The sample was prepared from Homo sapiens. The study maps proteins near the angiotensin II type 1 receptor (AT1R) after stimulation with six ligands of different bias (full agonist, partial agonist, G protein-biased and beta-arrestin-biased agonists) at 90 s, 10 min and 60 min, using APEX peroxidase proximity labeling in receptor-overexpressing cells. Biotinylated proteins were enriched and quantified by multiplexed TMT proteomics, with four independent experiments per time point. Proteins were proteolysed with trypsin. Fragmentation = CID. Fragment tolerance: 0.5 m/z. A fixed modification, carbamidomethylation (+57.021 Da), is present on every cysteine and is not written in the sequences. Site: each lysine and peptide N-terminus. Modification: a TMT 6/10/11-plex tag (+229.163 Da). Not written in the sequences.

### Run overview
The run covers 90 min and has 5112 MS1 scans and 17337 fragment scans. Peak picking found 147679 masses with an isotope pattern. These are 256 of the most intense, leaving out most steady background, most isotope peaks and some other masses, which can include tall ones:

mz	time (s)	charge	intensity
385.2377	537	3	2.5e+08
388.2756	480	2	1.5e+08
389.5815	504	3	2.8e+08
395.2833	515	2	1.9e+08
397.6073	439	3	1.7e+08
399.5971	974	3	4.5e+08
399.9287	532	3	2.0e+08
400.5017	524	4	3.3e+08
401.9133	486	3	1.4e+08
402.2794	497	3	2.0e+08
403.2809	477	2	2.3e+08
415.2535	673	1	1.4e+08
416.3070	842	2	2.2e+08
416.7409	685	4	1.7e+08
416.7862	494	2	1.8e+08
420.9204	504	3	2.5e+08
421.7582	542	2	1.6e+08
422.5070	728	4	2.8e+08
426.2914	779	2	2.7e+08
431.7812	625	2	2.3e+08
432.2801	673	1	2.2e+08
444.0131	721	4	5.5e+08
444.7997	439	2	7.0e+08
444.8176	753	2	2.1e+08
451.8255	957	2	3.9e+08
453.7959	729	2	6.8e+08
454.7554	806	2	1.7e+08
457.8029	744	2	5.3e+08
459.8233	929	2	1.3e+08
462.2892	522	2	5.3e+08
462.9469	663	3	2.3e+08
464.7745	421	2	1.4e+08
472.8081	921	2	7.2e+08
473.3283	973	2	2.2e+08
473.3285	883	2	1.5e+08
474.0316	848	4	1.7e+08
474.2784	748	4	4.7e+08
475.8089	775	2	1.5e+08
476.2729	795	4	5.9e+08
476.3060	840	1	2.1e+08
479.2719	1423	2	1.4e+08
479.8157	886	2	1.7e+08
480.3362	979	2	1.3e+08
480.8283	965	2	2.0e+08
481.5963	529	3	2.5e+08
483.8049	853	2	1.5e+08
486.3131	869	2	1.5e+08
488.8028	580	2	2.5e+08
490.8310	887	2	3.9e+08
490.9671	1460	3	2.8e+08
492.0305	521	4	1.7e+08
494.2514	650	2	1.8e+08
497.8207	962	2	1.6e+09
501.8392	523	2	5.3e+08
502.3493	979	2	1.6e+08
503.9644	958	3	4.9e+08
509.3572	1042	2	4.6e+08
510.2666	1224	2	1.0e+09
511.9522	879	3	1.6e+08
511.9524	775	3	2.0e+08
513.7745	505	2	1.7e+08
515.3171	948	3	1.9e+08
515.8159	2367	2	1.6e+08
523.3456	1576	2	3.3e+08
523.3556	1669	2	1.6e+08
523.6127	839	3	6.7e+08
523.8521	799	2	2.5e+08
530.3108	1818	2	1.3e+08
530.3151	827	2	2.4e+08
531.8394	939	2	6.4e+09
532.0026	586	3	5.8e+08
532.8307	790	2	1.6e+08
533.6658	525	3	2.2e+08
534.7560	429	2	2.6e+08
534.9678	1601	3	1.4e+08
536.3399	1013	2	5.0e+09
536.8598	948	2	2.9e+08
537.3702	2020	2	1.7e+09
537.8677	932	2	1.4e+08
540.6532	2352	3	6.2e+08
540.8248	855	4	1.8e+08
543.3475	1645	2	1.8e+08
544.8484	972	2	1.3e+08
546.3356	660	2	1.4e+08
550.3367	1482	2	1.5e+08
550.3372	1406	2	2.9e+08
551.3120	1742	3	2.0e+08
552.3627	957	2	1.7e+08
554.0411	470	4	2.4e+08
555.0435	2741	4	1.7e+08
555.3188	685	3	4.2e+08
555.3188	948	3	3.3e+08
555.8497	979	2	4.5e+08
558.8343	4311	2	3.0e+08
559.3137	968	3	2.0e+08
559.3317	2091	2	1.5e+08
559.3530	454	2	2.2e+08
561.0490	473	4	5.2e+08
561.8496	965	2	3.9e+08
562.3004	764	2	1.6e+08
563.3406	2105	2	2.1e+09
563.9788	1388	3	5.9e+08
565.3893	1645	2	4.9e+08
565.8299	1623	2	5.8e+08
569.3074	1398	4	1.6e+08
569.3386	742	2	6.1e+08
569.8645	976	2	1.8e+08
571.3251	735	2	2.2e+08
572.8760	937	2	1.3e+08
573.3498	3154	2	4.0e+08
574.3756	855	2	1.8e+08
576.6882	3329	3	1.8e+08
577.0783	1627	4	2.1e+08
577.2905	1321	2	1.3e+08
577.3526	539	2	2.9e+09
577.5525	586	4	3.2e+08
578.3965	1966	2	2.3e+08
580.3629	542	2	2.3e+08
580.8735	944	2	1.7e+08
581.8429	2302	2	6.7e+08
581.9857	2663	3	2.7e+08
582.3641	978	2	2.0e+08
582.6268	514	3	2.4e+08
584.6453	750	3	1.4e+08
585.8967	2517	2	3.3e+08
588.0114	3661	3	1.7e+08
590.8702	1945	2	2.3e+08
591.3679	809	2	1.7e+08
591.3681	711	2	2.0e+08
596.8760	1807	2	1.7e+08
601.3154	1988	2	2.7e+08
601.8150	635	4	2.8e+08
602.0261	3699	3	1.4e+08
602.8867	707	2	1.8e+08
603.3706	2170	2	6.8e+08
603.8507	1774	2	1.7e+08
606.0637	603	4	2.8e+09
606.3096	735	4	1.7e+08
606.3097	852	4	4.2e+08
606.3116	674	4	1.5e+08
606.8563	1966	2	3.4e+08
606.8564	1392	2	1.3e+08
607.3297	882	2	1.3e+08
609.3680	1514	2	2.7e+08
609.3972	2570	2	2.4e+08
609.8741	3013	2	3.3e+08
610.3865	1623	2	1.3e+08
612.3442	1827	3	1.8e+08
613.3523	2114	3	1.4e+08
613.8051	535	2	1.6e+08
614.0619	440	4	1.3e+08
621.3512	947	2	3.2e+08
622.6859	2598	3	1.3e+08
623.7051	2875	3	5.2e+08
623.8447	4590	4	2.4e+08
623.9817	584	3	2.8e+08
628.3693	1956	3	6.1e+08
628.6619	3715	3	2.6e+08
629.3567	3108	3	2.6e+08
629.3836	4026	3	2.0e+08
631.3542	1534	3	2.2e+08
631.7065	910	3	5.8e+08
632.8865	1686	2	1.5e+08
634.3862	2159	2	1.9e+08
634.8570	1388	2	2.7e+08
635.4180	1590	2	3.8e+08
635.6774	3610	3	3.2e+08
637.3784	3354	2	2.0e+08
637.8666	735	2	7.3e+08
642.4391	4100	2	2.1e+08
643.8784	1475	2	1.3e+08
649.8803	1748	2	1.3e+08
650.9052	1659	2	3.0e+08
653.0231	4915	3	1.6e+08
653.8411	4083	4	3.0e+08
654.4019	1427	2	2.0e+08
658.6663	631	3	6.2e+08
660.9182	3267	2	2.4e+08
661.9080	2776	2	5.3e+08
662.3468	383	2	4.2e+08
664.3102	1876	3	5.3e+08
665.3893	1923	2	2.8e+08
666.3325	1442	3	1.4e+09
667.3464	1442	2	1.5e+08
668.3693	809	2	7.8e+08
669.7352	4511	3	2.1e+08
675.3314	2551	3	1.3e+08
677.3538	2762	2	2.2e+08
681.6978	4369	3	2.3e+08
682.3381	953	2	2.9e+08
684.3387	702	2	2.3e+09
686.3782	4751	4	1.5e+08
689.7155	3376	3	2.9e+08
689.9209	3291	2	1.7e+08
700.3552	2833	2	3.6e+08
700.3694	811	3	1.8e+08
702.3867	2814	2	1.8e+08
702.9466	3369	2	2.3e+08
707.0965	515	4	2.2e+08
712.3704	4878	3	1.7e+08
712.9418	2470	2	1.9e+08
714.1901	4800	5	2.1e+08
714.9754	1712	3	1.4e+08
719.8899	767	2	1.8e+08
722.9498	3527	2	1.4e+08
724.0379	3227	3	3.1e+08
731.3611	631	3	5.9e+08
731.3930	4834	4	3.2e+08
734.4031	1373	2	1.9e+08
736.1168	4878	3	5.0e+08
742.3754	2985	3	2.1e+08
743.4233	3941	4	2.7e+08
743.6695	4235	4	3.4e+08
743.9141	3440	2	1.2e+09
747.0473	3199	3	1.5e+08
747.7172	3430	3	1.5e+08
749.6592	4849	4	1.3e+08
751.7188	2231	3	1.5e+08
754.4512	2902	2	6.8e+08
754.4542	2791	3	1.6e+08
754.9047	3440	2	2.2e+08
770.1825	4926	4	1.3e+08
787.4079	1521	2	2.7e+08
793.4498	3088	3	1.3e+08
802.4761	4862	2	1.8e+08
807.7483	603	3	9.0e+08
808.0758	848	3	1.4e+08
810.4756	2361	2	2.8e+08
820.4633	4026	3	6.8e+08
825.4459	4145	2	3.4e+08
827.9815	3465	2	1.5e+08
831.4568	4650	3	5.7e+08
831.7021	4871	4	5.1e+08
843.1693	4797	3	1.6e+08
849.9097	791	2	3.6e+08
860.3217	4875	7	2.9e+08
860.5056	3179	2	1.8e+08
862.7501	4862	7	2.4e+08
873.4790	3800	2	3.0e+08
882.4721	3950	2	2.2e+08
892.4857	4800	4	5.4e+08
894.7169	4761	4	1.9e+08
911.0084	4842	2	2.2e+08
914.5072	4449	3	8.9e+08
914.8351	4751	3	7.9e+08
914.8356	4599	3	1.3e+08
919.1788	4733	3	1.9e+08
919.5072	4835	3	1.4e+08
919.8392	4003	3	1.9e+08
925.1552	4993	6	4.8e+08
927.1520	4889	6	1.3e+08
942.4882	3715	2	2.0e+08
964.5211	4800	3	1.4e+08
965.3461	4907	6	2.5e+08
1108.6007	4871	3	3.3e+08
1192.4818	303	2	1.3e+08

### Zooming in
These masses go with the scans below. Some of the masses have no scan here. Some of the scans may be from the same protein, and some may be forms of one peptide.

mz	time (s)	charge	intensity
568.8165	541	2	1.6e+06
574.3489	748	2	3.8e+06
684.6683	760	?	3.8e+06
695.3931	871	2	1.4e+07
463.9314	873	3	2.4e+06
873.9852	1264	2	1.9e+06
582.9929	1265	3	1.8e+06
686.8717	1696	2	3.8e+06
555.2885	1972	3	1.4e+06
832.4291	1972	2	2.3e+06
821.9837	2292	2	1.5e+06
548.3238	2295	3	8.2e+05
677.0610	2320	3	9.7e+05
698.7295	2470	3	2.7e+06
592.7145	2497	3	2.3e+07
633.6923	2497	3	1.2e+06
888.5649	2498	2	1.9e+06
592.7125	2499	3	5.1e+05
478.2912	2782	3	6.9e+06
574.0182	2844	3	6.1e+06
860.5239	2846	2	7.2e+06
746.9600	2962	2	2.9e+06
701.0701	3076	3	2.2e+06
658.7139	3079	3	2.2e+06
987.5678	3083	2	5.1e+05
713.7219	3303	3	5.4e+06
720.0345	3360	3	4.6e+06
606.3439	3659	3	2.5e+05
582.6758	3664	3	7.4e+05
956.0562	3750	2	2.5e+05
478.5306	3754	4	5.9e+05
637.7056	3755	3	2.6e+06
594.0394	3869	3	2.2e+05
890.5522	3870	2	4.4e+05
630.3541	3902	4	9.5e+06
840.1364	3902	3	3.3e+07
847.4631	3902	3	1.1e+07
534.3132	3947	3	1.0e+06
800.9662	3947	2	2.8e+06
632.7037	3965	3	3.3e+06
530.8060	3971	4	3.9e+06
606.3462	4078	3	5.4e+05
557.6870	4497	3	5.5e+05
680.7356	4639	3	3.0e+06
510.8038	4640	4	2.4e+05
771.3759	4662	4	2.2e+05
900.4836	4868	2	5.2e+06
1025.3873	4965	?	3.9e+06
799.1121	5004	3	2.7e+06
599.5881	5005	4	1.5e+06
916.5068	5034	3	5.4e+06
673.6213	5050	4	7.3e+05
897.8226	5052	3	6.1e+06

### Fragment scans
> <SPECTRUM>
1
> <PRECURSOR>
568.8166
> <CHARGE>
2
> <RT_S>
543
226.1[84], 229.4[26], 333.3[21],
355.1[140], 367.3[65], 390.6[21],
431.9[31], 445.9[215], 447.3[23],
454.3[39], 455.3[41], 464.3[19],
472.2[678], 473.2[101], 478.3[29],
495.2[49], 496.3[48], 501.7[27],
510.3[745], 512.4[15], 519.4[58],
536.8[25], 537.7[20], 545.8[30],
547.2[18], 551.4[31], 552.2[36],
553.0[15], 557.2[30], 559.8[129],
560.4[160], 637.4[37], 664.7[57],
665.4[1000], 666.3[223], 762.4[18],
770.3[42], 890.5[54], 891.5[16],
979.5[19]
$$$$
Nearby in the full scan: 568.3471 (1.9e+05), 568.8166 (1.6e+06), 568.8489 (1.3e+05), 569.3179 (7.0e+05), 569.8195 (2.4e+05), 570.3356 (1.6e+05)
Peaks accounted for:
y4 472.2
y7 770.3
b1 367.3
b2 495.2
b3 552.2
b4 665.4
b5 762.4
b6 890.5
b6^2+ 445.9
b7^2+ 510.3
y4-H2O 454.3
y4-NH3 455.3
b2-NH3 478.3
a4 637.4
precursor-H2O^2+ 559.8
y4 isotope 473.2
b3 isotope 553.0
b4 isotope 666.3
b6 isotope 891.5
Rank 1: HQGLPQEV (confident, 99%)
Protein: Alpha-S1-casein (CSN1S1, P02662, Bos taurus), a common contaminant

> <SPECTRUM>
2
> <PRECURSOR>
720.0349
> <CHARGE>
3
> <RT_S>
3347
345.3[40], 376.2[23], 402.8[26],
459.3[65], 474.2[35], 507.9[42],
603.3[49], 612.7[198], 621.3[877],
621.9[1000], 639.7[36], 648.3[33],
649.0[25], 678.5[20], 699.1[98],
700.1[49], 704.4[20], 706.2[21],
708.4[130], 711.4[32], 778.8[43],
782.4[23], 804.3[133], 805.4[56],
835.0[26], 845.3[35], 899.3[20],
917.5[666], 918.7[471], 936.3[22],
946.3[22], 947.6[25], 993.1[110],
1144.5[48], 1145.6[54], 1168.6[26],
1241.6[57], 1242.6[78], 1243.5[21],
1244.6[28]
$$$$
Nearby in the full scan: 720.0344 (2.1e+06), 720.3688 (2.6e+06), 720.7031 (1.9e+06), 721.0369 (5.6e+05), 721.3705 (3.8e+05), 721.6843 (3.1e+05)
Peaks accounted for:
y3 345.3
y4 474.2
y5 603.3
y7 845.3
y10 1144.5
y11 1241.6
y11^2+ 621.3
b5 804.3
b6 917.5
b10-H2O^2+ 648.3
y11-H2O^2+ or y11-NH3^2+ 612.7
b5 isotope 805.4
Rank 1: CLGEDLPPTTELEEGLR (confident, 99%)
Protein: Ras GTPase-activating-like protein IQGAP1 (IQGAP1, P46940)

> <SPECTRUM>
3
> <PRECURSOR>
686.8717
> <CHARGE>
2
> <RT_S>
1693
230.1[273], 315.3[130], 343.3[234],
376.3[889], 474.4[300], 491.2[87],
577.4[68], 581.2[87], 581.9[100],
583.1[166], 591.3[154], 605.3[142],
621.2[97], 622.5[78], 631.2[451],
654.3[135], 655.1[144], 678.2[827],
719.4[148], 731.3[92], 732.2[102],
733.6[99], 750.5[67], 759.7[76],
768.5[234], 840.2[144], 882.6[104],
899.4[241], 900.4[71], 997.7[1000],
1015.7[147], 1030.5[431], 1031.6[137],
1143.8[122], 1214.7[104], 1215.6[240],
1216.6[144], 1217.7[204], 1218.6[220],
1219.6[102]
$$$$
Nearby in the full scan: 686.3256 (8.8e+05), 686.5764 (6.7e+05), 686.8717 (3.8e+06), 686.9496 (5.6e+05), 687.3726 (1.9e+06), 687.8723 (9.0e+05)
Peaks accounted for:
y1 376.3
y2 491.2
y3 654.3
y4 768.5
y5 899.4
y6 1030.5
b1 343.3
b2 474.4
b3 605.3
b4 719.4
b5 882.6
b6 997.7
y4-H2O 750.5
a1 315.3
a3 577.4
precursor-H2O^2+ 678.2
y5 isotope 900.4
y6 isotope 1031.6
Rank 1: IMMNYDK (confident, 99%)
Protein: Phosphatidylinositol 3-kinase regulatory subunit gamma (PIK3R3, Q92569)

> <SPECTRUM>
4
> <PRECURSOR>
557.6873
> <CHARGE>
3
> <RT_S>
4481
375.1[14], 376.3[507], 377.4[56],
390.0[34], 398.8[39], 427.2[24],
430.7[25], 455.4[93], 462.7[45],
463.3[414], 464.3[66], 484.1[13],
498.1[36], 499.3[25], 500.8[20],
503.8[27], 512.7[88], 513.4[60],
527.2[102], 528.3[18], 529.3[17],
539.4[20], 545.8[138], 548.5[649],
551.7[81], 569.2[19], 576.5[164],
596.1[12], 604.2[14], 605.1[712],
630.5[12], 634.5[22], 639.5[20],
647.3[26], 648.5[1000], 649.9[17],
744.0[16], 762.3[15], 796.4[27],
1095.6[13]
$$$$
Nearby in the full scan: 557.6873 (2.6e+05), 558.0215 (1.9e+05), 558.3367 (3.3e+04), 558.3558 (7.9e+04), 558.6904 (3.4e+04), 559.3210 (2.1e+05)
Peaks accounted for:
y1 376.3
y2 463.3
y3 576.5
y4 647.3
b3 527.2
b6 796.4
b6^2+ 398.8
b7^2+ 455.4
b8^2+ 512.7
b9 1095.6
b9^2+ 548.5
b10^2+ 605.1
b11^2+ 648.5
b6-H2O^2+ 390.0
b8-H2O^2+ 503.8
b9-H2O^2+ 539.4
b11-H2O^2+ 639.5
precursor-H2O^3+ 551.7
y1 isotope 377.4
y2 isotope 464.3
b3 isotope 528.3
Rank 1: ALIPTALDALSK (likely, 70%) / ALLPTALDALSK (unlikely, 30%)
Protein: Ubiquitin carboxyl-terminal hydrolase 9X (USP9X, Q93008) (or a close relative)

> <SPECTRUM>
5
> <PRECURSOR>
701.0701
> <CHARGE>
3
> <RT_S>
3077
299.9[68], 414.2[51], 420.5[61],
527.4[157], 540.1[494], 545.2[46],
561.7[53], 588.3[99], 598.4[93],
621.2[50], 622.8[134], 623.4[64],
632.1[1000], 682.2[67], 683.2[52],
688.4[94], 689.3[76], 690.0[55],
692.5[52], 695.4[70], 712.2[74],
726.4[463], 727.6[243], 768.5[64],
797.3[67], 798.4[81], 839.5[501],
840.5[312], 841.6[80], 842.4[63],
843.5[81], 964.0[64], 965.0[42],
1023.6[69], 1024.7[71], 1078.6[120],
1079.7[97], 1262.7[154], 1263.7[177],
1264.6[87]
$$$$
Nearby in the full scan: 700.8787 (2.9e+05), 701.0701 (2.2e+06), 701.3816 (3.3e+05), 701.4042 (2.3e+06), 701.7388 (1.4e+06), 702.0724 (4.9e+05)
Peaks accounted for:
y4 545.2
y6 797.3
y9 1078.6
y9^2+ 540.1
y11 1262.7
y11^2+ 632.1
y12^2+ 688.4
b2 414.2
b3 527.4
b4 598.4
b5 726.4
b6 839.5
b8 1023.6
b14^2+ 843.5
b16^2+ 964.0
y11-H2O^2+ 622.8
b5 isotope 727.6
b6 isotope 840.5
y9 isotope 1079.7
Rank 1: ALIAQLPSPAIDHEQLR (confident, 99%)
Protein: Microtubule-actin cross-linking factor 1, isoforms 1/2/3/4/5 (MACF1, Q9UPN3)

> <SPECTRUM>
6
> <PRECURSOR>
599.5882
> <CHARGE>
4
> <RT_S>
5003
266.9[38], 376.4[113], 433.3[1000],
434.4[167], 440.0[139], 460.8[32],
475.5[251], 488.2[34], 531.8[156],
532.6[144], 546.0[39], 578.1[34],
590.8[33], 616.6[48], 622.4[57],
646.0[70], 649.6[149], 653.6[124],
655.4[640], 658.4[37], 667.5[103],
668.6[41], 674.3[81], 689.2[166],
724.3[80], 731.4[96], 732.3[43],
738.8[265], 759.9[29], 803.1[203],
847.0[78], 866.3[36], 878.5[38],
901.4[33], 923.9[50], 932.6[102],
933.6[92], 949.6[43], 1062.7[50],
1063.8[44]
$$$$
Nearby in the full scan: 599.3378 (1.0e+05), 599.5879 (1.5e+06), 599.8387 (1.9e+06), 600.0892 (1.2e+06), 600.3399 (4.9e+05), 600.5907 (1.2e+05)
Peaks accounted for:
y1 376.4
y2 433.3
y3^2+ 266.9
y7^2+ 460.8
y9^2+ 546.0
y11^2+ 667.5
b5 731.4
b6 878.5
b6^2+ 440.0
b7 949.6
b7^2+ 475.5
b8 1062.7
b8^2+ 531.8
b10^2+ 653.6
b11^2+ 689.2
b12^2+ 738.8
b13^2+ 803.1
b16^2+ 932.6
y11-H2O^2+ 658.4
y2 isotope 434.4
b5 isotope 732.3
Rank 1: FALGIFAINEAVESGDVGK (confident, 99%)
Protein: Ras GTPase-activating-like protein IQGAP1 (IQGAP1, P46940)

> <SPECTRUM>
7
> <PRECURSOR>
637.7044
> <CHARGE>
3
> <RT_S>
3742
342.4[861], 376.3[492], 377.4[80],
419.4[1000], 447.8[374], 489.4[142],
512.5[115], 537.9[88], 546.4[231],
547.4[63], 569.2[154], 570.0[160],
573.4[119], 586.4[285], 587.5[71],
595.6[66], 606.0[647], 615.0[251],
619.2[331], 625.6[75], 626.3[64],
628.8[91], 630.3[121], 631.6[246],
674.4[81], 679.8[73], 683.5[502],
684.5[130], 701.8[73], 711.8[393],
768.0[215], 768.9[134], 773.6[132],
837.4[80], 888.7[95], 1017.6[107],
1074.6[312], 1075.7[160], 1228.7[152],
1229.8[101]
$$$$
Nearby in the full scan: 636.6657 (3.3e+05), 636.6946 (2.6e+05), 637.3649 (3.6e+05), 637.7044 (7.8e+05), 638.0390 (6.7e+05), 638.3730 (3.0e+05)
Peaks accounted for:
y1 376.3
y2 489.4
y3 586.4
y4 683.5
y4^2+ 342.4
y6^2+ 419.4
y7^2+ 447.8
y8^2+ 512.5
y9^2+ 570.0
y10^2+ 626.3
b3 573.4
b5 773.6
b7 1017.6
b8 1074.6
b8^2+ 537.9
b10 1228.7
b10^2+ 615.0
b12^2+ 711.8
b10-H2O^2+ 606.0
precursor-H2O^3+ 631.6
y1 isotope 377.4
y3 isotope 587.5
y4 isotope 684.5
b8 isotope 1075.7
b10 isotope 1229.8
Rank 1: MLVSLDEGPGPPIK (confident, 99%)
Protein: Ubiquitin carboxyl-terminal hydrolase 9X (USP9X, Q93008) (or a close relative)

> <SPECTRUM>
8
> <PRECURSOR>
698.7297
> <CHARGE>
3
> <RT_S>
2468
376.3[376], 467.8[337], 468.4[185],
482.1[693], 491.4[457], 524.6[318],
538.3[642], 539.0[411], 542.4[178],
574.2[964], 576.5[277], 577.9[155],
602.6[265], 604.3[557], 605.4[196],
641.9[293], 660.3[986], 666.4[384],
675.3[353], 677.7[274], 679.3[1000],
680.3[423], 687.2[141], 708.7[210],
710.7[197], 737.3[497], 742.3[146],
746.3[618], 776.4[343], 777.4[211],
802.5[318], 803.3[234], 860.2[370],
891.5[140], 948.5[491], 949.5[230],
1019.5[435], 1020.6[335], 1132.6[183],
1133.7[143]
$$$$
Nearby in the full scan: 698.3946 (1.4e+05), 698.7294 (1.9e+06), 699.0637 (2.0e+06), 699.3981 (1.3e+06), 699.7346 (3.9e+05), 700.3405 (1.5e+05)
Peaks accounted for:
y1 376.3
y2 491.4
y3 604.3
y4 675.3
y6 891.5
y7 948.5
y8 1019.5
y9 1132.6
y11^2+ 708.7
b3 542.4
b4 679.3
b7^2+ 538.3
b8^2+ 574.2
b9^2+ 602.6
b11^2+ 710.7
b12^2+ 746.3
b13^2+ 802.5
b14^2+ 860.2
y10^2+ or b10^2+ 660.3
y5 or b5 776.4
y3 isotope 605.4
b4 isotope 680.3
y7 isotope 949.5
y8 isotope 1020.6
y9 isotope 1133.7
Rank 1: ALQHPWIAGDTALDK (confident, 99%)
Protein: Calcium/calmodulin-dependent protein kinase type 1 (CAMK1, Q14012)

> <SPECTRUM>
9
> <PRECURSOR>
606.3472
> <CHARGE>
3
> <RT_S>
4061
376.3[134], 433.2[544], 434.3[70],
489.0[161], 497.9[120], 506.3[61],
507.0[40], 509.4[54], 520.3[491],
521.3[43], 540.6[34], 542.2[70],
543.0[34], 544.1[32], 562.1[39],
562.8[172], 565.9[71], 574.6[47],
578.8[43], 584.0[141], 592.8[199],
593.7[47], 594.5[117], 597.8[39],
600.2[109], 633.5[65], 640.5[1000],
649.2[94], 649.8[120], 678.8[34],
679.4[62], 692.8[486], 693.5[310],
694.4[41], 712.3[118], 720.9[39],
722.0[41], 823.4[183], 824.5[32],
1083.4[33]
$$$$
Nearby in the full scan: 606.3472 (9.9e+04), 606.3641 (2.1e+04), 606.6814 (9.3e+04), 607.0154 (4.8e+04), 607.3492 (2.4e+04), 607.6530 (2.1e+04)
Peaks accounted for:
y1 376.3
y2 433.2
y3 520.3
y4 633.5
y7^2+ 497.9
y9^2+ 597.8
y11^2+ 720.9
b5 823.4
b7 1083.4
b7^2+ 542.2
b8^2+ 592.8
b9^2+ 649.8
b10^2+ 692.8
y7-H2O^2+ 489.0
b8-H2O^2+ 584.0
b9-H2O^2+ 640.5
y2 isotope 434.3
y3 isotope 521.3
b5 isotope 824.5
Rank 1: FVFEAPYTLSGK (confident, 99%)
Protein: Dedicator of cytokinesis protein 11 (DOCK11, Q5JSL3)

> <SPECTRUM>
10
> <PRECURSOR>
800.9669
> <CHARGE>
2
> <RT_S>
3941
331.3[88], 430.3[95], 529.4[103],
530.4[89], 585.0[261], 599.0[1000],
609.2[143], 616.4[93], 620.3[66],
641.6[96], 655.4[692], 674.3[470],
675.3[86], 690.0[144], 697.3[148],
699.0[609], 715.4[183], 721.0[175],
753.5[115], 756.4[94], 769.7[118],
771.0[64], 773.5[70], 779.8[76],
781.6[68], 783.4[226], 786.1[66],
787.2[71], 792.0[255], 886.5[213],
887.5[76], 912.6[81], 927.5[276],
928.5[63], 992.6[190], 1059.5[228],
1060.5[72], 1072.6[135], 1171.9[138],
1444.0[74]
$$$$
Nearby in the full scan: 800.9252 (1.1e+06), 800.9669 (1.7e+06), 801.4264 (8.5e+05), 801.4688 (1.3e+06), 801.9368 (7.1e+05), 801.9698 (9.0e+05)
Peaks accounted for:
y5 674.3
y7 886.5
y9 1072.6
y10 1171.9
b1 331.3
b2 430.3
b3 529.4
b4 616.4
b5 715.4
b7 927.5
precursor-H2O^2+ 792.0
y5 isotope 675.3
y7 isotope 887.5
b7 isotope 928.5
Rank 1: TVVSVPDSLLWR (confident, 99%)
Protein: BTB/POZ domain-containing protein KCTD12 (KCTD12, Q96CX2)

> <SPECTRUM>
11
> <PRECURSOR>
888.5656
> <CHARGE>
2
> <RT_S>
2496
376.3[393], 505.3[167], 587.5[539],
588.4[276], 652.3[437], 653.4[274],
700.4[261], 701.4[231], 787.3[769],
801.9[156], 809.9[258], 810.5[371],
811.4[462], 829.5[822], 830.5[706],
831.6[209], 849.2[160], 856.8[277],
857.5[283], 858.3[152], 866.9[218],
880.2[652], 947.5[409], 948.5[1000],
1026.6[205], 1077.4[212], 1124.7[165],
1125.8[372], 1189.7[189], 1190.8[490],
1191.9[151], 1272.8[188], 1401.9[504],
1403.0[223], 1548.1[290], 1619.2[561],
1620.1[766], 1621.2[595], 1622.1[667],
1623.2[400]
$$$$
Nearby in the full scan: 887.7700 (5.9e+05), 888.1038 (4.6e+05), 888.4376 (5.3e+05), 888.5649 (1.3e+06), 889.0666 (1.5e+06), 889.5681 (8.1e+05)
Peaks accounted for:
y2 505.3
y3 652.3
y6 947.5
y8 1189.7
b1 587.5
b2 700.4
b3 829.5
b6 1124.7
b3-H2O 811.4
y1 or y4^2+ 376.3
b1 isotope 588.4
Rank 1: KLEPVVFEK (confident, 99%)
Protein: Stromal membrane-associated protein 2 (SMAP2, Q8WU79)

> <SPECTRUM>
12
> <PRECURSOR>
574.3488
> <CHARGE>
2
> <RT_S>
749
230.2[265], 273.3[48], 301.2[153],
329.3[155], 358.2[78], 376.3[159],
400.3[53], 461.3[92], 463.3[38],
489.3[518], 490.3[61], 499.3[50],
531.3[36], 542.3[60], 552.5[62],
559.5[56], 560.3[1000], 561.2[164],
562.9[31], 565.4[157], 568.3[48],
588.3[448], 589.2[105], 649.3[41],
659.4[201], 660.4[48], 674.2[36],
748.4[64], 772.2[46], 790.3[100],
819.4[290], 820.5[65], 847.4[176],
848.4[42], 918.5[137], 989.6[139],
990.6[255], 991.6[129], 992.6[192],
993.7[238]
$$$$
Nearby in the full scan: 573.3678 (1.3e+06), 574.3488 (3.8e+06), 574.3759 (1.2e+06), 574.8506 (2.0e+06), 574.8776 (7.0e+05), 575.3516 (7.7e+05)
Peaks accounted for:
y1 376.3
y2 463.3
y3 560.3
y4 659.4
y6 847.4
b1 301.2
b3 489.3
b4 588.3
y3-H2O 542.3
a1 273.3
a3 461.3
precursor-H2O^2+ 565.4
b3 isotope 490.3
y3 isotope 561.2
b4 isotope 589.2
y4 isotope 660.4
y6 isotope 848.4
Rank 1: AGMVPSK (confident, 99%)
Protein: Mitochondrial antiviral-signaling protein (MAVS, Q7Z434)

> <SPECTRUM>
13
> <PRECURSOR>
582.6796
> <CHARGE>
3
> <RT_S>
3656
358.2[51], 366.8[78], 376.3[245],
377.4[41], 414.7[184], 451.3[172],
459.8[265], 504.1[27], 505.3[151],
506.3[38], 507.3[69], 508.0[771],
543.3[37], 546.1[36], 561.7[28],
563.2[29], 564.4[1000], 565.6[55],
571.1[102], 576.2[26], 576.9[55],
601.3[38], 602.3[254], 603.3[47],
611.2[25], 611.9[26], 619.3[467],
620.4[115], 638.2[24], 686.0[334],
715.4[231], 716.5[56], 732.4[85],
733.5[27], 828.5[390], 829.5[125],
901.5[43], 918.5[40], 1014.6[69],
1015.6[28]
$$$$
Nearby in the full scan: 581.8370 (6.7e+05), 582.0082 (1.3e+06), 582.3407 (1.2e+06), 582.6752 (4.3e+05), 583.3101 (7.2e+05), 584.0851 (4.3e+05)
Peaks accounted for:
y1 376.3
y2 505.3
y3 619.3
y4 732.4
y4^2+ 366.8
y5 918.5
y5^2+ 459.8
b4 602.3
b5 715.4
b6 828.5
b6^2+ 414.7
b7 1014.6
b7^2+ 508.0
b8^2+ 564.4
b10^2+ 686.0
y3-H2O 601.3
y5-NH3 901.5
y1 isotope 377.4
y2 isotope 506.3
b4 isotope 603.3
y3 isotope 620.4
b5 isotope 716.5
y4 isotope 733.5
b6 isotope 829.5
b7 isotope 1015.6
Rank 1: ATAELIWLNEK (confident, 99%)
Protein: Microtubule-actin cross-linking factor 1, isoforms 1/2/3/4/5 (MACF1, Q9UPN3)

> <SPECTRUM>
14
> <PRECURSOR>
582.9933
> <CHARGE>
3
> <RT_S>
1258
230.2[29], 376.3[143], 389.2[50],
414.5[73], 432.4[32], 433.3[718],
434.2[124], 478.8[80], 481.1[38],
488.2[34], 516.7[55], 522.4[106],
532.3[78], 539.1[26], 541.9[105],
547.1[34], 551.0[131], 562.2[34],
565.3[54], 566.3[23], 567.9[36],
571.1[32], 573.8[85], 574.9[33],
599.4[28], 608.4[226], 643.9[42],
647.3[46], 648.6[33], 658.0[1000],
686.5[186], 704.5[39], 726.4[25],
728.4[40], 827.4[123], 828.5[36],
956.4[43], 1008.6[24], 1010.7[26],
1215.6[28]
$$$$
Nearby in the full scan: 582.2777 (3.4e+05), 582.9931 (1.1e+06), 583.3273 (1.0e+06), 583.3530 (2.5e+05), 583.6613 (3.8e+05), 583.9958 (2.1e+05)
Relative to scan 6, the neutral mass is about 648.37 Da lighter. Recurring here: scan 6's y1 and y2. Shifted by that mass, divided by the ion's charge: that scan's b13^2+ to 478.8 (b7^2+ here), b16^2+ to 608.4 (b10^2+ here).
Peaks accounted for:
y1 376.3
y2 433.3
y3 532.3
y4 647.3
y5 704.5
b5 728.4
b6 827.4
b7 956.4
b7^2+ 478.8
b8^2+ 522.4
b9^2+ 551.0
b10 1215.6
b10^2+ 608.4
b11^2+ 658.0
b12^2+ 686.5
b9-H2O^2+ 541.9
b10-H2O^2+ 599.4
y2 isotope 434.2
b6 isotope 828.5
Rank 1: AINEAVESGDVGK (confident, 99%)
Protein: Ras GTPase-activating-like protein IQGAP1 (IQGAP1, P46940)

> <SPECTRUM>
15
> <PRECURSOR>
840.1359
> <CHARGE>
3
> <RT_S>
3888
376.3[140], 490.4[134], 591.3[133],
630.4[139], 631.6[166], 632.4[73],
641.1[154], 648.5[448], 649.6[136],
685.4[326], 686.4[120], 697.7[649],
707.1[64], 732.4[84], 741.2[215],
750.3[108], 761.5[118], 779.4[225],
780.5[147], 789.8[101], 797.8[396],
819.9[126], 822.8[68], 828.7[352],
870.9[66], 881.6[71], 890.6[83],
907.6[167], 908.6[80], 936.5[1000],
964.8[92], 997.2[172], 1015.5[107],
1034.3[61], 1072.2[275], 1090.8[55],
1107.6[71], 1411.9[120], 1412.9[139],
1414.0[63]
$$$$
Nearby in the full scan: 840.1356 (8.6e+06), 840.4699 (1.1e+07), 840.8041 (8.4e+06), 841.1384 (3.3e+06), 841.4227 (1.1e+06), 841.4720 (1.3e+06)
Peaks accounted for:
y1 376.3
y2 490.4
y3 591.3
y4 648.5
y5 779.4
y6 907.6
y8 1107.6
y13^2+ 819.9
b4 685.4
b6 881.6
b11 1411.9
b12^2+ 750.3
b14^2+ 870.9
b16^2+ 964.8
b17^2+ 1015.5
b18^2+ 1072.2
y4-H2O 630.4
y5-H2O 761.5
y6-NH3 890.6
y8-NH3 1090.8
b10-H2O^2+ 641.1
b11-H2O^2+ 697.7
b12-H2O^2+ 741.2
b13-H2O^2+ 797.8
y4 isotope 649.6
b4 isotope 686.4
y5 isotope 780.5
Rank 1: LTLQPVDNSTISLQMGTNK (confident, 99%)
Protein: Calponin-3 (CNN3, Q15417)

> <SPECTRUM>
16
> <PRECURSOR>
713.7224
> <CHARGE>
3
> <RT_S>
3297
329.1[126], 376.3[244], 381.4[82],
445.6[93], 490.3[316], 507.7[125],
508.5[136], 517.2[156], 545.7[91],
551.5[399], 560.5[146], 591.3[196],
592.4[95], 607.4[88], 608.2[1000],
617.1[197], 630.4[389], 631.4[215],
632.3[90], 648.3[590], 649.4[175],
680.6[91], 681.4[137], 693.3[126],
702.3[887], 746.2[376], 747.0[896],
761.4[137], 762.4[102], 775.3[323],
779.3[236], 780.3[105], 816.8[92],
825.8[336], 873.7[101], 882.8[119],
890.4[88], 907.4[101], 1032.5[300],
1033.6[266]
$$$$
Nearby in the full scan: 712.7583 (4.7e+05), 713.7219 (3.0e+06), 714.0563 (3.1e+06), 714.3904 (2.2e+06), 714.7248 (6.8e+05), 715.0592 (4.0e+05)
Peaks accounted for:
y1 376.3
y2 490.3
y3 591.3
y4 648.3
y5 779.3
y6 907.4
b7 1032.5
b8^2+ 560.5
b9^2+ 617.1
b11^2+ 746.2
b12^2+ 775.3
b13^2+ 825.8
y4-H2O 630.4
y5-H2O 761.4
y6-NH3 890.4
b7-H2O^2+ 507.7
b8-H2O^2+ 551.5
y3 isotope 592.4
y4 isotope 649.4
y5 isotope 780.3
Rank 1: PFDQTTISLQMGTNK (confident, 99%)
Protein: Calponin-3 (CNN3, Q15417)

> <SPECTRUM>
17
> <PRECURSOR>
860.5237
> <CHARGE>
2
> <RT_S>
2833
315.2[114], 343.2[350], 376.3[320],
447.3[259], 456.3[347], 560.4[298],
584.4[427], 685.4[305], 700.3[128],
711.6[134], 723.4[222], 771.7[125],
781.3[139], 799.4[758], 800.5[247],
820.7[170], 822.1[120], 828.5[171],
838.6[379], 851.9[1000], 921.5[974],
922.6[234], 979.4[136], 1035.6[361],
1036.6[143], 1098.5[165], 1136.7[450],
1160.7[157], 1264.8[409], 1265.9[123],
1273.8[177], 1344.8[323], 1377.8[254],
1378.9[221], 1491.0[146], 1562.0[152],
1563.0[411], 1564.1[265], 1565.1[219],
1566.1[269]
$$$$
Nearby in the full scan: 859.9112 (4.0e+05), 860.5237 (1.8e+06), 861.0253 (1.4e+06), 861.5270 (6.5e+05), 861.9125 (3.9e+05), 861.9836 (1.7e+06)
Peaks accounted for:
y1 376.3
y2 447.3
y3 560.4
y4 723.4
y6 921.5
y7 1035.6
y8 1136.7
y9 1264.8
y10 1377.8
b1 343.2
b2 456.3
b3 584.4
b4 685.4
b5 799.4
b8 1160.7
b9 1273.8
b10 1344.8
a1 315.2
precursor-H2O^2+ 851.9
b5 isotope 800.5
y6 isotope 922.6
y7 isotope 1036.6
y9 isotope 1265.9
y10 isotope 1378.9
Rank 1: LLQTNPTYLAK (confident, 99%)
Protein: Ras GTPase-activating-like protein IQGAP1 (IQGAP1, P46940)

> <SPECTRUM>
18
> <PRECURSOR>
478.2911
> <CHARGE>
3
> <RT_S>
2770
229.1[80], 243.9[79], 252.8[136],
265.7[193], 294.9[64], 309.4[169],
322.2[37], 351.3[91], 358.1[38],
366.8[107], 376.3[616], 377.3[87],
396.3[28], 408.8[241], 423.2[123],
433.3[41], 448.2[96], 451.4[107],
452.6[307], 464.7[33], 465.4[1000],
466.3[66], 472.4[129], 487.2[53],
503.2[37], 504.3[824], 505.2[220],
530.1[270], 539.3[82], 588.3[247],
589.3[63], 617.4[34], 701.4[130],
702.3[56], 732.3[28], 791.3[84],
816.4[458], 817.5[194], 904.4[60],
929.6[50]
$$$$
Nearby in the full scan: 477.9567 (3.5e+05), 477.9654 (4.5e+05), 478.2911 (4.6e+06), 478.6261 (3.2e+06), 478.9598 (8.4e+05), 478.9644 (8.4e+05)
Peaks accounted for:
y1 376.3
y2 504.3
y2^2+ 252.8
y3 617.4
y3^2+ 309.4
y4 732.3
y4^2+ 366.8
y5^2+ 423.2
b3 588.3
b4 701.4
b4^2+ 351.3
b5 816.4
b5^2+ 408.8
b6 929.6
b6^2+ 465.4
y2-NH3 487.2
precursor-H2O^3+ 472.4
y1 isotope 377.3
y2 isotope 505.2
b3 isotope 589.3
b4 isotope 702.3
b5 isotope 817.5
Rank 1: NLMIDIQK (confident, 99%)
Protein: Cell adhesion molecule 1 (CADM1, Q9BY67)

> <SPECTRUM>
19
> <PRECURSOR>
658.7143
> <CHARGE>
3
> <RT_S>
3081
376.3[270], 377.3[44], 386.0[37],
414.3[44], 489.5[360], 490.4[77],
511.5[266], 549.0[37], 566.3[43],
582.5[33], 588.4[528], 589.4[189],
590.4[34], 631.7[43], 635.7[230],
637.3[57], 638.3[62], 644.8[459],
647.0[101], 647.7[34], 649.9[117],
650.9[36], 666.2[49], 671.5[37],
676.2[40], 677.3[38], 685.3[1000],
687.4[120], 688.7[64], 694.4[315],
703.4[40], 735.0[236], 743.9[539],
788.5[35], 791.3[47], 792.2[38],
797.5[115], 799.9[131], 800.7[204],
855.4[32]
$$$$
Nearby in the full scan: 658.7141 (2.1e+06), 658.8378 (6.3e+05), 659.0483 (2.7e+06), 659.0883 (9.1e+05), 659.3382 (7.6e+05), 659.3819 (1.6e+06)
Peaks accounted for:
y1 376.3
y2 489.5
y3 588.4
y4 687.4
y5 788.5
b2 414.3
b3 511.5
b4 582.5
b6 855.4
b10^2+ 644.8
b12^2+ 743.9
b13^2+ 799.9
b10-H2O^2+ 635.7
y1 isotope 377.3
y2 isotope 490.4
y3 isotope 589.4
Rank 1: IAPALCCGNTVVIK (confident, 99%)
Protein: Retinal dehydrogenase 2 (ALDH1A2, O94788)

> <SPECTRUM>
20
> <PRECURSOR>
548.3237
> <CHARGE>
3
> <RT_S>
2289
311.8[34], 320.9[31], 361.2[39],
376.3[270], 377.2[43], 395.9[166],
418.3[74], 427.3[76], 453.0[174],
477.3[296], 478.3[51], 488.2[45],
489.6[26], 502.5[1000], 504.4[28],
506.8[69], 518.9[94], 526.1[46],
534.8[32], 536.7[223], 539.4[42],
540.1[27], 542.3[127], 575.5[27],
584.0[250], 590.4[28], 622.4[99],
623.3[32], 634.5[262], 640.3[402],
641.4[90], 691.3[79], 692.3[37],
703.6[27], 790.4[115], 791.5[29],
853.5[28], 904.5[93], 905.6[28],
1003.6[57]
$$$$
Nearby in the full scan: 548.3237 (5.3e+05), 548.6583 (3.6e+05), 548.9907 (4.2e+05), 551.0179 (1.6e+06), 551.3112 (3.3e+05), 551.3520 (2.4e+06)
Peaks accounted for:
y1 376.3
y2 477.3
y3 640.3
y3^2+ 320.9
y5 853.5
y5^2+ 427.3
b4 691.3
b5 790.4
b5^2+ 395.9
b6 904.5
b6^2+ 453.0
b7 1003.6
b7^2+ 502.5
b8^2+ 584.0
b9^2+ 634.5
y3-H2O 622.4
precursor-H2O^3+ 542.3
y1 isotope 377.2
y2 isotope 478.3
y3 isotope 641.4
b4 isotope 692.3
b5 isotope 791.5
b6 isotope 905.6
Rank 1: YGQLVNVYTK (confident, 99%)
Protein: Huntingtin-interacting protein 1-related protein (HIP1R, O75146)

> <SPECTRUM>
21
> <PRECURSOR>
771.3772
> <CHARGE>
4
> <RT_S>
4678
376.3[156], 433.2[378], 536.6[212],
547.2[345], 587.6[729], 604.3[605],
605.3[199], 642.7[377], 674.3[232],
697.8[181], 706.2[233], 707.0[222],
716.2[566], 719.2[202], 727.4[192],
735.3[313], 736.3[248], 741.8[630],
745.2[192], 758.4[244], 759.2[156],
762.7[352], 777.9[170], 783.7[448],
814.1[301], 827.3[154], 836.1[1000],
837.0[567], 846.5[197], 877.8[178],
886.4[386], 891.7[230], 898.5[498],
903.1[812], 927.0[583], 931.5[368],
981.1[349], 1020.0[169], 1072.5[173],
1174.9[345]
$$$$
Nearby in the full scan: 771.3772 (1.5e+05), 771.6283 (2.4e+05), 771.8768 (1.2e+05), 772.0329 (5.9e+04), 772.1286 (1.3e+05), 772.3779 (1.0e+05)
Peaks accounted for:
y1 376.3
y2 433.2
y3 547.2
y4 604.3
y5 735.3
y10^2+ 706.2
y11^2+ 762.7
b5 758.4
b6 886.4
b7 1072.5
b17^2+ 1174.9
y12^2+ or b12-H2O^2+ 827.3
y13^2+ or b13-H2O^2+ 891.7
y4 isotope 605.3
b5 isotope 759.2
Rank 1: SVNLDQWTQEQIQCMQEMGNGK (confident, 99%)
Protein: Stromal membrane-associated protein 2 (SMAP2, Q8WU79)

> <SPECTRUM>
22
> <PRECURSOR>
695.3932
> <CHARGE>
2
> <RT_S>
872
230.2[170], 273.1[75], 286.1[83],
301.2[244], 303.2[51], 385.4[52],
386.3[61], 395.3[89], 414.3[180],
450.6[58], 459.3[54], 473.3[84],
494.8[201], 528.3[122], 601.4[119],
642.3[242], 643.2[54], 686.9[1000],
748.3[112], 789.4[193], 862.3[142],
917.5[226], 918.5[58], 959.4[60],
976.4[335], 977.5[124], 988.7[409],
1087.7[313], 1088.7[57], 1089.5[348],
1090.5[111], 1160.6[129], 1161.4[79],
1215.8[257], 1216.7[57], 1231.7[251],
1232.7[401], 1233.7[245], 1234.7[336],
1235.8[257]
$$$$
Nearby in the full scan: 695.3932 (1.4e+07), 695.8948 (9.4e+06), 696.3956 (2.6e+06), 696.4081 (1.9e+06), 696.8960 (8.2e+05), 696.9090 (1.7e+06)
Peaks accounted for:
y2 303.2
y4 473.3
y5 601.4
y6 748.3
y7 862.3
y8 976.4
y9 1089.5
b1 301.2
b2 414.3
b3 528.3
b4 642.3
b5 789.4
b6 917.5
b7 988.7
b8 1087.7
b9 1215.8
y2-NH3 286.1
y3-NH3 385.4
y8-NH3 959.4
a1 273.1
a2 386.3
b4 isotope 643.2
b6 isotope 918.5
y8 isotope 977.5
b8 isotope 1088.7
y9 isotope 1090.5
b9 isotope 1216.7
Rank 1: ALNNFQAVQR (confident, 99%)
Protein: Syntaxin-12 (STX12, Q86Y82)

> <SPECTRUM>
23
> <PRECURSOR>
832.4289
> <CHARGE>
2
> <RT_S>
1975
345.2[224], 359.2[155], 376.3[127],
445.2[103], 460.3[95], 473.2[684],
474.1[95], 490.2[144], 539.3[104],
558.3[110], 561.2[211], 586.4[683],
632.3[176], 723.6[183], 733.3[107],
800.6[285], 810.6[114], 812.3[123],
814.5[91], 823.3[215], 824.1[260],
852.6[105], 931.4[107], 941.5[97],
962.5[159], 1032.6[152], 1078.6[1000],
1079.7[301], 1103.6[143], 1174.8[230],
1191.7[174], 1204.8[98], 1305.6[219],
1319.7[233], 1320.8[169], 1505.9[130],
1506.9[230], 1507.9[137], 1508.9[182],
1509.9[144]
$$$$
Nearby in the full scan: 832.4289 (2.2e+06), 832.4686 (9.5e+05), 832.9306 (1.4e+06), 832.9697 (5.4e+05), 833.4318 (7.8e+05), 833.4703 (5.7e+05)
Peaks accounted for:
y3 345.2
y4 460.3
y9 931.4
y10 1032.6
y11 1103.6
y12 1174.8
y13 1305.6
b1 359.2
b2 490.2
b3 561.2
b4 632.3
b5 733.3
b8 962.5
b10 1204.8
b11 1319.7
precursor-H2O^2+ 823.3
b11 isotope 1320.8
Rank 1: EMAATSAAIEDAVR (confident, 99%)
Protein: Huntingtin-interacting protein 1-related protein (HIP1R, O75146)

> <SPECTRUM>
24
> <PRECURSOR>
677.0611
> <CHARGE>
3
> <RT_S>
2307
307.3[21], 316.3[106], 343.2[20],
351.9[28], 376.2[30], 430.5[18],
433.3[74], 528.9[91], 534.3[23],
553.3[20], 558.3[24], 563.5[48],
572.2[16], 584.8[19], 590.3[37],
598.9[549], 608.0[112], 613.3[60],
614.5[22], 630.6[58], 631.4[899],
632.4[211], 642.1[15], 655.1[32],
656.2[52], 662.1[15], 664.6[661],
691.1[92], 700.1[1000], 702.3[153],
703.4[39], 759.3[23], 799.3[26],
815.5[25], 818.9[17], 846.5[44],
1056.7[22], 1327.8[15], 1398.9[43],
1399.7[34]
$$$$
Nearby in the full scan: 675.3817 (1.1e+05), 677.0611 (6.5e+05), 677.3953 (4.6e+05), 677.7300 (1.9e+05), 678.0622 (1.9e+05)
Peaks accounted for:
y1 376.2
y2 433.3
y3 534.3
y4 631.4
y4^2+ 316.3
y5 702.3
y5^2+ 351.9
y6 815.5
b3 558.3
b5 759.3
b6 846.5
b8 1056.7
b8^2+ 528.9
b10^2+ 608.0
b11 1327.8
b11^2+ 664.6
b12 1398.9
b12^2+ 700.1
y4-H2O 613.3
b9-H2O^2+ 563.5
b10-H2O^2+ 598.9
b12-H2O^2+ 691.1
y4 isotope 632.4
y5 isotope 703.4
b12 isotope 1399.7
Rank 1: TVQSNSPISALAPTGK (confident, 99%)
Protein: Vesicle-associated membrane protein-associated protein B/C (VAPB, O95292)

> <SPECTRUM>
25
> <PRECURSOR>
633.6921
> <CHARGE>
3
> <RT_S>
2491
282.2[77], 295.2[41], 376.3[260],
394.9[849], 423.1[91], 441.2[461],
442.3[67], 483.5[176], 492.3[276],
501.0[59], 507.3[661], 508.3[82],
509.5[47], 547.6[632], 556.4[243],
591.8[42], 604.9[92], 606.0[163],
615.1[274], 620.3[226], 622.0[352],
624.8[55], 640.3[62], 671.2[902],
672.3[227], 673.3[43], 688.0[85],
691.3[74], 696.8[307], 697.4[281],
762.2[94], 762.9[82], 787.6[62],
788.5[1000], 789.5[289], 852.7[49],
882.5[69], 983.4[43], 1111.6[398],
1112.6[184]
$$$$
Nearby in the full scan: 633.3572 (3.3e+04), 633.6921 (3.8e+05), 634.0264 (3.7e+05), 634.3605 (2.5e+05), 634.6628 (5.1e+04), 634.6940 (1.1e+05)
Peaks accounted for:
y1 376.3
y2 507.3
y3 620.3
y4 691.3
y5 788.5
y5^2+ 394.9
y9^2+ 615.1
b4 671.2
b6 882.5
b7 983.4
b7^2+ 492.3
b8 1111.6
b8^2+ 556.4
b9^2+ 604.9
b10^2+ 640.3
b11^2+ 696.8
b12^2+ 762.2
y9-H2O^2+ 606.0
b7-H2O^2+ 483.5
b8-H2O^2+ 547.6
b11-H2O^2+ 688.0
y2 isotope 508.3
b4 isotope 672.3
y5 isotope 789.5
b8 isotope 1112.6
Rank 1: MPNVPNTQPAIMK (confident, 99%)
Protein: Secretory carrier-associated membrane protein 1 (SCAMP1, O15126)

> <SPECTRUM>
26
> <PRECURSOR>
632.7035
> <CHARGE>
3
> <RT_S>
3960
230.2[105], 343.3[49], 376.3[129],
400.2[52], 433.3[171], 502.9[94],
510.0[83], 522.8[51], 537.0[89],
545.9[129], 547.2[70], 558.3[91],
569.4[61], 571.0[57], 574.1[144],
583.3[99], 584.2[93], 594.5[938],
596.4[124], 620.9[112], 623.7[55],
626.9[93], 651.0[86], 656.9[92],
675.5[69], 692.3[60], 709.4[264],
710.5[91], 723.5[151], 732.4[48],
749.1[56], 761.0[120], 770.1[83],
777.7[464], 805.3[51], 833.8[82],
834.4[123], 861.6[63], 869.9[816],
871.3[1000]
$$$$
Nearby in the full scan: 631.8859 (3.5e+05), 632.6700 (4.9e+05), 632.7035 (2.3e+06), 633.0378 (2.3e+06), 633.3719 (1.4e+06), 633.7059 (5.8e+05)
Peaks accounted for:
y1 376.3
y2 433.3
y3 596.4
y4 709.4
y9^2+ 656.9
y11^2+ 749.1
y12^2+ 777.7
b1 343.3
b2 400.2
b9^2+ 594.5
b10^2+ 651.0
b11^2+ 732.4
b12^2+ 761.0
b11-H2O^2+ 723.5
precursor-H2O^3+ 626.9
y4 isotope 710.5
Rank 1: LGLAPQIQDLYGK, carrying a sodium ion in place of a proton (+21.982 Da) at an undetermined site (probable, 90%)
Protein: Ras GTPase-activating-like protein IQGAP1 (IQGAP1, P46940)

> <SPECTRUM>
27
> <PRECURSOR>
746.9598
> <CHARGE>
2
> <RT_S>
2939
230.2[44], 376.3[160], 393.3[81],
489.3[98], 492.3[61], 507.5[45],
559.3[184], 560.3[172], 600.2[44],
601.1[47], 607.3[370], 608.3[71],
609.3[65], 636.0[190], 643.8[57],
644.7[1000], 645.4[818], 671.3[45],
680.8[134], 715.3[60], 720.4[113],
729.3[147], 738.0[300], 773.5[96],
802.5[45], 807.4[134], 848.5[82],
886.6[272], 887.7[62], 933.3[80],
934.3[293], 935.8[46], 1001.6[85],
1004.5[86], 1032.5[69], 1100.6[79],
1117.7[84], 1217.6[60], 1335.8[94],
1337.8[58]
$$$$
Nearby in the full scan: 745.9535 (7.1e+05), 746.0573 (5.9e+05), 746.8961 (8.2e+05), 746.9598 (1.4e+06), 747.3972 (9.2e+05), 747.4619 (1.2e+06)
Peaks accounted for:
y1 376.3
y2 489.3
y4 645.4
y5 773.5
y6 886.6
y7 1001.6
b1 393.3
b2 492.3
b3 607.3
b4 720.4
b5 848.5
b7 1004.5
b8 1117.7
precursor-H2O^2+ 738.0
b3 isotope 608.3
y6 isotope 887.7
Rank 1: YVDLQGVIK (confident, 99%)
Protein: Retinal dehydrogenase 2 (ALDH1A2, O94788)

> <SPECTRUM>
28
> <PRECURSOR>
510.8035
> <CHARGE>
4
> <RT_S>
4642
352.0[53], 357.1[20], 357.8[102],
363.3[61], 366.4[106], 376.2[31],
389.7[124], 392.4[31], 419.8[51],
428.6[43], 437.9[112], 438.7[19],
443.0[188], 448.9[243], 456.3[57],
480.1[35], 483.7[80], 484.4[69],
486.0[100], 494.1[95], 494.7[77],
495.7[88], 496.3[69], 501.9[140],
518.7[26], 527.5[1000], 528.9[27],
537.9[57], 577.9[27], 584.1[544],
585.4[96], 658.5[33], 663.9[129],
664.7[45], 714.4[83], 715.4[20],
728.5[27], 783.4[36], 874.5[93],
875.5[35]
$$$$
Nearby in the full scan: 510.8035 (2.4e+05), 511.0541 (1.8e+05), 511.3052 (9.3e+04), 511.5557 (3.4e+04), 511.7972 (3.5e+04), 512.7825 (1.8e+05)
Peaks accounted for:
y1 376.2
y4^2+ 363.3
y5^2+ 419.8
y6^2+ 483.7
y7^2+ 527.5
y8^2+ 584.1
y8^3+ 389.7
y9^2+ 663.9
y9^3+ 443.0
y10^2+ 728.5
b2 456.3
b3 585.4
b4 714.4
b4^2+ 357.8
b5 874.5
b5^2+ 437.9
b6^2+ 494.1
b7^2+ 537.9
b9^2+ 658.5
y2-NH3 496.3
b4 isotope 715.4
b5 isotope 875.5
Rank 1: LIEECISQIVLHK (confident, 99%)
Protein: Protein diaphanous homolog 1 (DIAPH1, O60610)

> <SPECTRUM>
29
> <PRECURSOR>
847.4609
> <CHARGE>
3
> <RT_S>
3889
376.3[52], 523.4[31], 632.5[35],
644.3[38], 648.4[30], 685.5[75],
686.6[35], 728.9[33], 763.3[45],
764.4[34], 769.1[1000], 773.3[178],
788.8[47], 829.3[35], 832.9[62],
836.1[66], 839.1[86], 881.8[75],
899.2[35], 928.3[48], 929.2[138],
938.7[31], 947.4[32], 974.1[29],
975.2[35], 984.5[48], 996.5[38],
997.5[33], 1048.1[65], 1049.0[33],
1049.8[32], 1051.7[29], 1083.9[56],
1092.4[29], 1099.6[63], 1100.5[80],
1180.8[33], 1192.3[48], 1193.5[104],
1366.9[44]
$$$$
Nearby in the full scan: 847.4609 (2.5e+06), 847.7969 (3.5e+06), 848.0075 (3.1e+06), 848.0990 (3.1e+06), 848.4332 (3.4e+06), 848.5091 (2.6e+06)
Peaks accounted for: -
Rank 1: not identified

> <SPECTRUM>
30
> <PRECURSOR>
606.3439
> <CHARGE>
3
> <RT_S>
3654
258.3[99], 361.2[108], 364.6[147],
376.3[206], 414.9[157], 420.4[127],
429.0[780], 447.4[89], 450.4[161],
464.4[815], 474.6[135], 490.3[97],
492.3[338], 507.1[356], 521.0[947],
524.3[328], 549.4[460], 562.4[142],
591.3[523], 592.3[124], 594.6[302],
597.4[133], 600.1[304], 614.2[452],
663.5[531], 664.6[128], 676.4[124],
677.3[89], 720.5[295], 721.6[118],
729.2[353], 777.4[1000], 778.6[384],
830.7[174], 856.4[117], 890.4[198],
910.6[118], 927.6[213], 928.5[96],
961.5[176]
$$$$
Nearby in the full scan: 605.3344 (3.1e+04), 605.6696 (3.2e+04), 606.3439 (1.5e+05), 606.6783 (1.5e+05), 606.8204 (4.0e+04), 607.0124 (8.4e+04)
Peaks accounted for:
y3 361.2
y4 492.3
y5 591.3
y7 777.4
y8 890.4
y9 961.5
b2^2+ 258.3
b4^2+ 364.6
b5 856.4
b5^2+ 429.0
b6 927.6
b6^2+ 464.4
b7^2+ 521.0
b8^2+ 549.4
b9^2+ 614.2
b10^2+ 663.5
b11^2+ 729.2
b3-NH3 597.4
b6-NH3 910.6
y6 or b11-NH3^2+ 720.5
y5 isotope 592.3
b6 isotope 928.5
Rank 1: REVLEALGEVMVSR (confident, 99%)
Protein: ATP-binding cassette sub-family F member 1 (ABCF1, Q8NE71)

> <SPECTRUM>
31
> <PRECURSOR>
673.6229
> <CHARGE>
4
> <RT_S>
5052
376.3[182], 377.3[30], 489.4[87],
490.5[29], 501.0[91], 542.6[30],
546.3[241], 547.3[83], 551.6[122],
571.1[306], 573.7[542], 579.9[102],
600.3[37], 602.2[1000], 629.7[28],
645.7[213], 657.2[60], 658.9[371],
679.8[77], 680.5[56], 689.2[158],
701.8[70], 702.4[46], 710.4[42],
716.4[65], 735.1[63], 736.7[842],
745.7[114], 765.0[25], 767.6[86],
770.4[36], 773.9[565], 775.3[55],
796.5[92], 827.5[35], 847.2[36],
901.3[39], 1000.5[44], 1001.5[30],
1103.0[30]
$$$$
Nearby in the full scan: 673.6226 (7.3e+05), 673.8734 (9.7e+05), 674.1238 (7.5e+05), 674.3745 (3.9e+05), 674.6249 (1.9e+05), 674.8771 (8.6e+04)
Peaks accounted for:
y1 376.3
y2 489.4
y3 546.3
y8^2+ 573.7
y9^2+ 602.2
y10^2+ 658.9
y11^2+ 701.8
y12^2+ 767.6
b5 901.3
b6 1000.5
b6^2+ 501.0
b7^2+ 551.6
b8^2+ 579.9
b9^2+ 645.7
b10^2+ 689.2
b11^2+ 745.7
b12^2+ 773.9
b10-H2O^2+ 679.8
b11-H2O^2+ 736.7
b12-H2O^2+ 765.0
y1 isotope 377.3
y2 isotope 490.5
y3 isotope 547.3
b6 isotope 1001.5
Rank 1: NWIEEVTGMSIGPNFQLGLK (confident, 99%)
Protein: Calponin-3 (CNN3, Q15417)

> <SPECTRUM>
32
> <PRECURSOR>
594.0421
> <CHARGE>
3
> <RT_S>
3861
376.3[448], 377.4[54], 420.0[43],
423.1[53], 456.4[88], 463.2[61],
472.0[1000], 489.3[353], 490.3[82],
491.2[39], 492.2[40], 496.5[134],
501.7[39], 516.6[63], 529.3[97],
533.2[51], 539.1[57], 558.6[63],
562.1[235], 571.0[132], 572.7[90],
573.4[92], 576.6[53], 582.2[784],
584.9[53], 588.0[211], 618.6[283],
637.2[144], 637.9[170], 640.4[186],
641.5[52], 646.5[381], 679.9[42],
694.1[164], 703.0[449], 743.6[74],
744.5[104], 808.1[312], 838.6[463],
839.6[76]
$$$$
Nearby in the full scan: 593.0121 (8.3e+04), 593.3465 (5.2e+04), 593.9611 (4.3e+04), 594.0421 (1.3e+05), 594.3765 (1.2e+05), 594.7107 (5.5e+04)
Peaks accounted for:
y1 376.3
y2 489.3
y3 618.6
y6^2+ 472.0
y8^2+ 571.0
b2 456.4
b4 640.4
b6 838.6
b6^2+ 420.0
b9^2+ 582.2
b10^2+ 646.5
b11^2+ 703.0
y8-H2O^2+ 562.1
b11-H2O^2+ 694.1
y1 isotope 377.4
y2 isotope 490.3
b4 isotope 641.5
b6 isotope 839.6
Rank 1: LLPSPTPNLEIK (probable, 90%)
Protein: Retinal dehydrogenase 2 (ALDH1A2, O94788)

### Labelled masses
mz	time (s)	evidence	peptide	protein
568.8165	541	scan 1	HQGLPQEV	CSN1S1 of Bos taurus, a contaminant
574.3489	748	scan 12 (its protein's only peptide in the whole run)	AGMVPSK	MAVS (rests on one peptide)
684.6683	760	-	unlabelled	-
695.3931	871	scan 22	ALNNFQAVQR	STX12
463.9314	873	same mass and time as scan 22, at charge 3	ALNNFQAVQR	STX12
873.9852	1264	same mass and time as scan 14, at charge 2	AINEAVESGDVGK	IQGAP1
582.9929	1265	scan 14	AINEAVESGDVGK	IQGAP1
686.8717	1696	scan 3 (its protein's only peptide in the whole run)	IMMNYDK	PIK3R3 (rests on one peptide)
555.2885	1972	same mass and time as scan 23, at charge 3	EMAATSAAIEDAVR	HIP1R
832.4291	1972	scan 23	EMAATSAAIEDAVR	HIP1R
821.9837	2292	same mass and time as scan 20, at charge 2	YGQLVNVYTK	HIP1R
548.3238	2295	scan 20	YGQLVNVYTK	HIP1R
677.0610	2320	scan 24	TVQSNSPISALAPTGK	VAPB
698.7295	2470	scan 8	ALQHPWIAGDTALDK	CAMK1
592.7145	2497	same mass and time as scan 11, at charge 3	KLEPVVFEK	SMAP2
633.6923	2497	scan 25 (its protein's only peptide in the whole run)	MPNVPNTQPAIMK	SCAMP1 (rests on one peptide)
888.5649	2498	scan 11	KLEPVVFEK	SMAP2
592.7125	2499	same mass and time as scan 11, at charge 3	KLEPVVFEK	SMAP2
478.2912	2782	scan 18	NLMIDIQK	CADM1
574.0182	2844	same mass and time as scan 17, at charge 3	LLQTNPTYLAK	IQGAP1
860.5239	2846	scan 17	LLQTNPTYLAK	IQGAP1
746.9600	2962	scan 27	YVDLQGVIK	ALDH1A2
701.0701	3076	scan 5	ALIAQLPSPAIDHEQLR	MACF1
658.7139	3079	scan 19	IAPALCCGNTVVIK	ALDH1A2
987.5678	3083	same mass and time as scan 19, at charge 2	IAPALCCGNTVVIK	ALDH1A2
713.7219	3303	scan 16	PFDQTTISLQMGTNK	CNN3
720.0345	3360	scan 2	CLGEDLPPTTELEEGLR	IQGAP1
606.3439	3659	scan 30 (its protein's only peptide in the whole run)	REVLEALGEVMVSR	ABCF1 (rests on one peptide)
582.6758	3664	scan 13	ATAELIWLNEK	MACF1
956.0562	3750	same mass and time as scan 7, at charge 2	MLVSLDEGPGPPIK	USP9X (or a close relative)
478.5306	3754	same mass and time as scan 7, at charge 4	MLVSLDEGPGPPIK	USP9X (or a close relative)
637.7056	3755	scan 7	MLVSLDEGPGPPIK	USP9X (or a close relative)
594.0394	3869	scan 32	LLPSPTPNLEIK	ALDH1A2
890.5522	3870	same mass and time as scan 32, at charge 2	LLPSPTPNLEIK	ALDH1A2
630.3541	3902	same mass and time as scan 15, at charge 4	LTLQPVDNSTISLQMGTNK	CNN3
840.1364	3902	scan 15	LTLQPVDNSTISLQMGTNK	CNN3
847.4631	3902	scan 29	unlabelled	-
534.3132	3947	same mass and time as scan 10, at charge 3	TVVSVPDSLLWR	KCTD12
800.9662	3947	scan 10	TVVSVPDSLLWR	KCTD12
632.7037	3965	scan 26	LGLAPQIQDLYGK with a sodium ion in place of a proton (+21.982 Da) (unlocalised)	IQGAP1
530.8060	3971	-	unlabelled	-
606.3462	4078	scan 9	FVFEAPYTLSGK	DOCK11
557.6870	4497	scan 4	ALIPTALDALSK (I or L uncertain)	USP9X (or a close relative)
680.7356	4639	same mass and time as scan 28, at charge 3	LIEECISQIVLHK	DIAPH1
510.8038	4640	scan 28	LIEECISQIVLHK	DIAPH1
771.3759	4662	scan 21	SVNLDQWTQEQIQCMQEMGNGK	SMAP2
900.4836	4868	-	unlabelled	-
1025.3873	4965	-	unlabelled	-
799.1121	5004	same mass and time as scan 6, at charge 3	FALGIFAINEAVESGDVGK	IQGAP1
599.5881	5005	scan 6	FALGIFAINEAVESGDVGK	IQGAP1
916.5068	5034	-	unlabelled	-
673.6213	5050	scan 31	NWIEEVTGMSIGPNFQLGLK	CNN3
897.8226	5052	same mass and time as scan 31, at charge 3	NWIEEVTGMSIGPNFQLGLK	CNN3

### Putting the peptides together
- Scans 2, 6, 14, 17 and 26: 5 peptides of Ras GTPase-activating-like protein IQGAP1 (IQGAP1, P46940). These scans cover residues 57-73, 162-174, 623-641 and 978-988 of its 1657 residues.
- Scans 4 and 7: 2 peptides of Ubiquitin carboxyl-terminal hydrolase 9X (USP9X, Q93008). These scans cover residues 1297-1308 and 2206-2219 of its 2554 residues. Each could also come from a close relative.
- Scans 5 and 13: 2 peptides of Microtubule-actin cross-linking factor 1, isoforms 1/2/3/4/5 (MACF1, Q9UPN3). These scans cover residues 689-699 and 5801-5817 of its 7388 residues.
- Scans 11 and 21: 2 peptides of Stromal membrane-associated protein 2 (SMAP2, Q8WU79). These scans cover residues 67-88 and 152-160 of its 429 residues.
- Scans 15, 16 and 31: 3 peptides of Calponin-3 (CNN3, Q15417). These scans cover residues 34-53, 198-212 and 233-251 of its 329 residues.
- Scans 19, 27 and 32: 3 peptides of Retinal dehydrogenase 2 (ALDH1A2, O94788). These scans cover residues 25-36, 137-145 and 197-210 of its 518 residues.
- Scans 20 and 23: 2 peptides of Huntingtin-interacting protein 1-related protein (HIP1R, O75146). These scans cover residues 126-135 and 786-799 of its 1068 residues.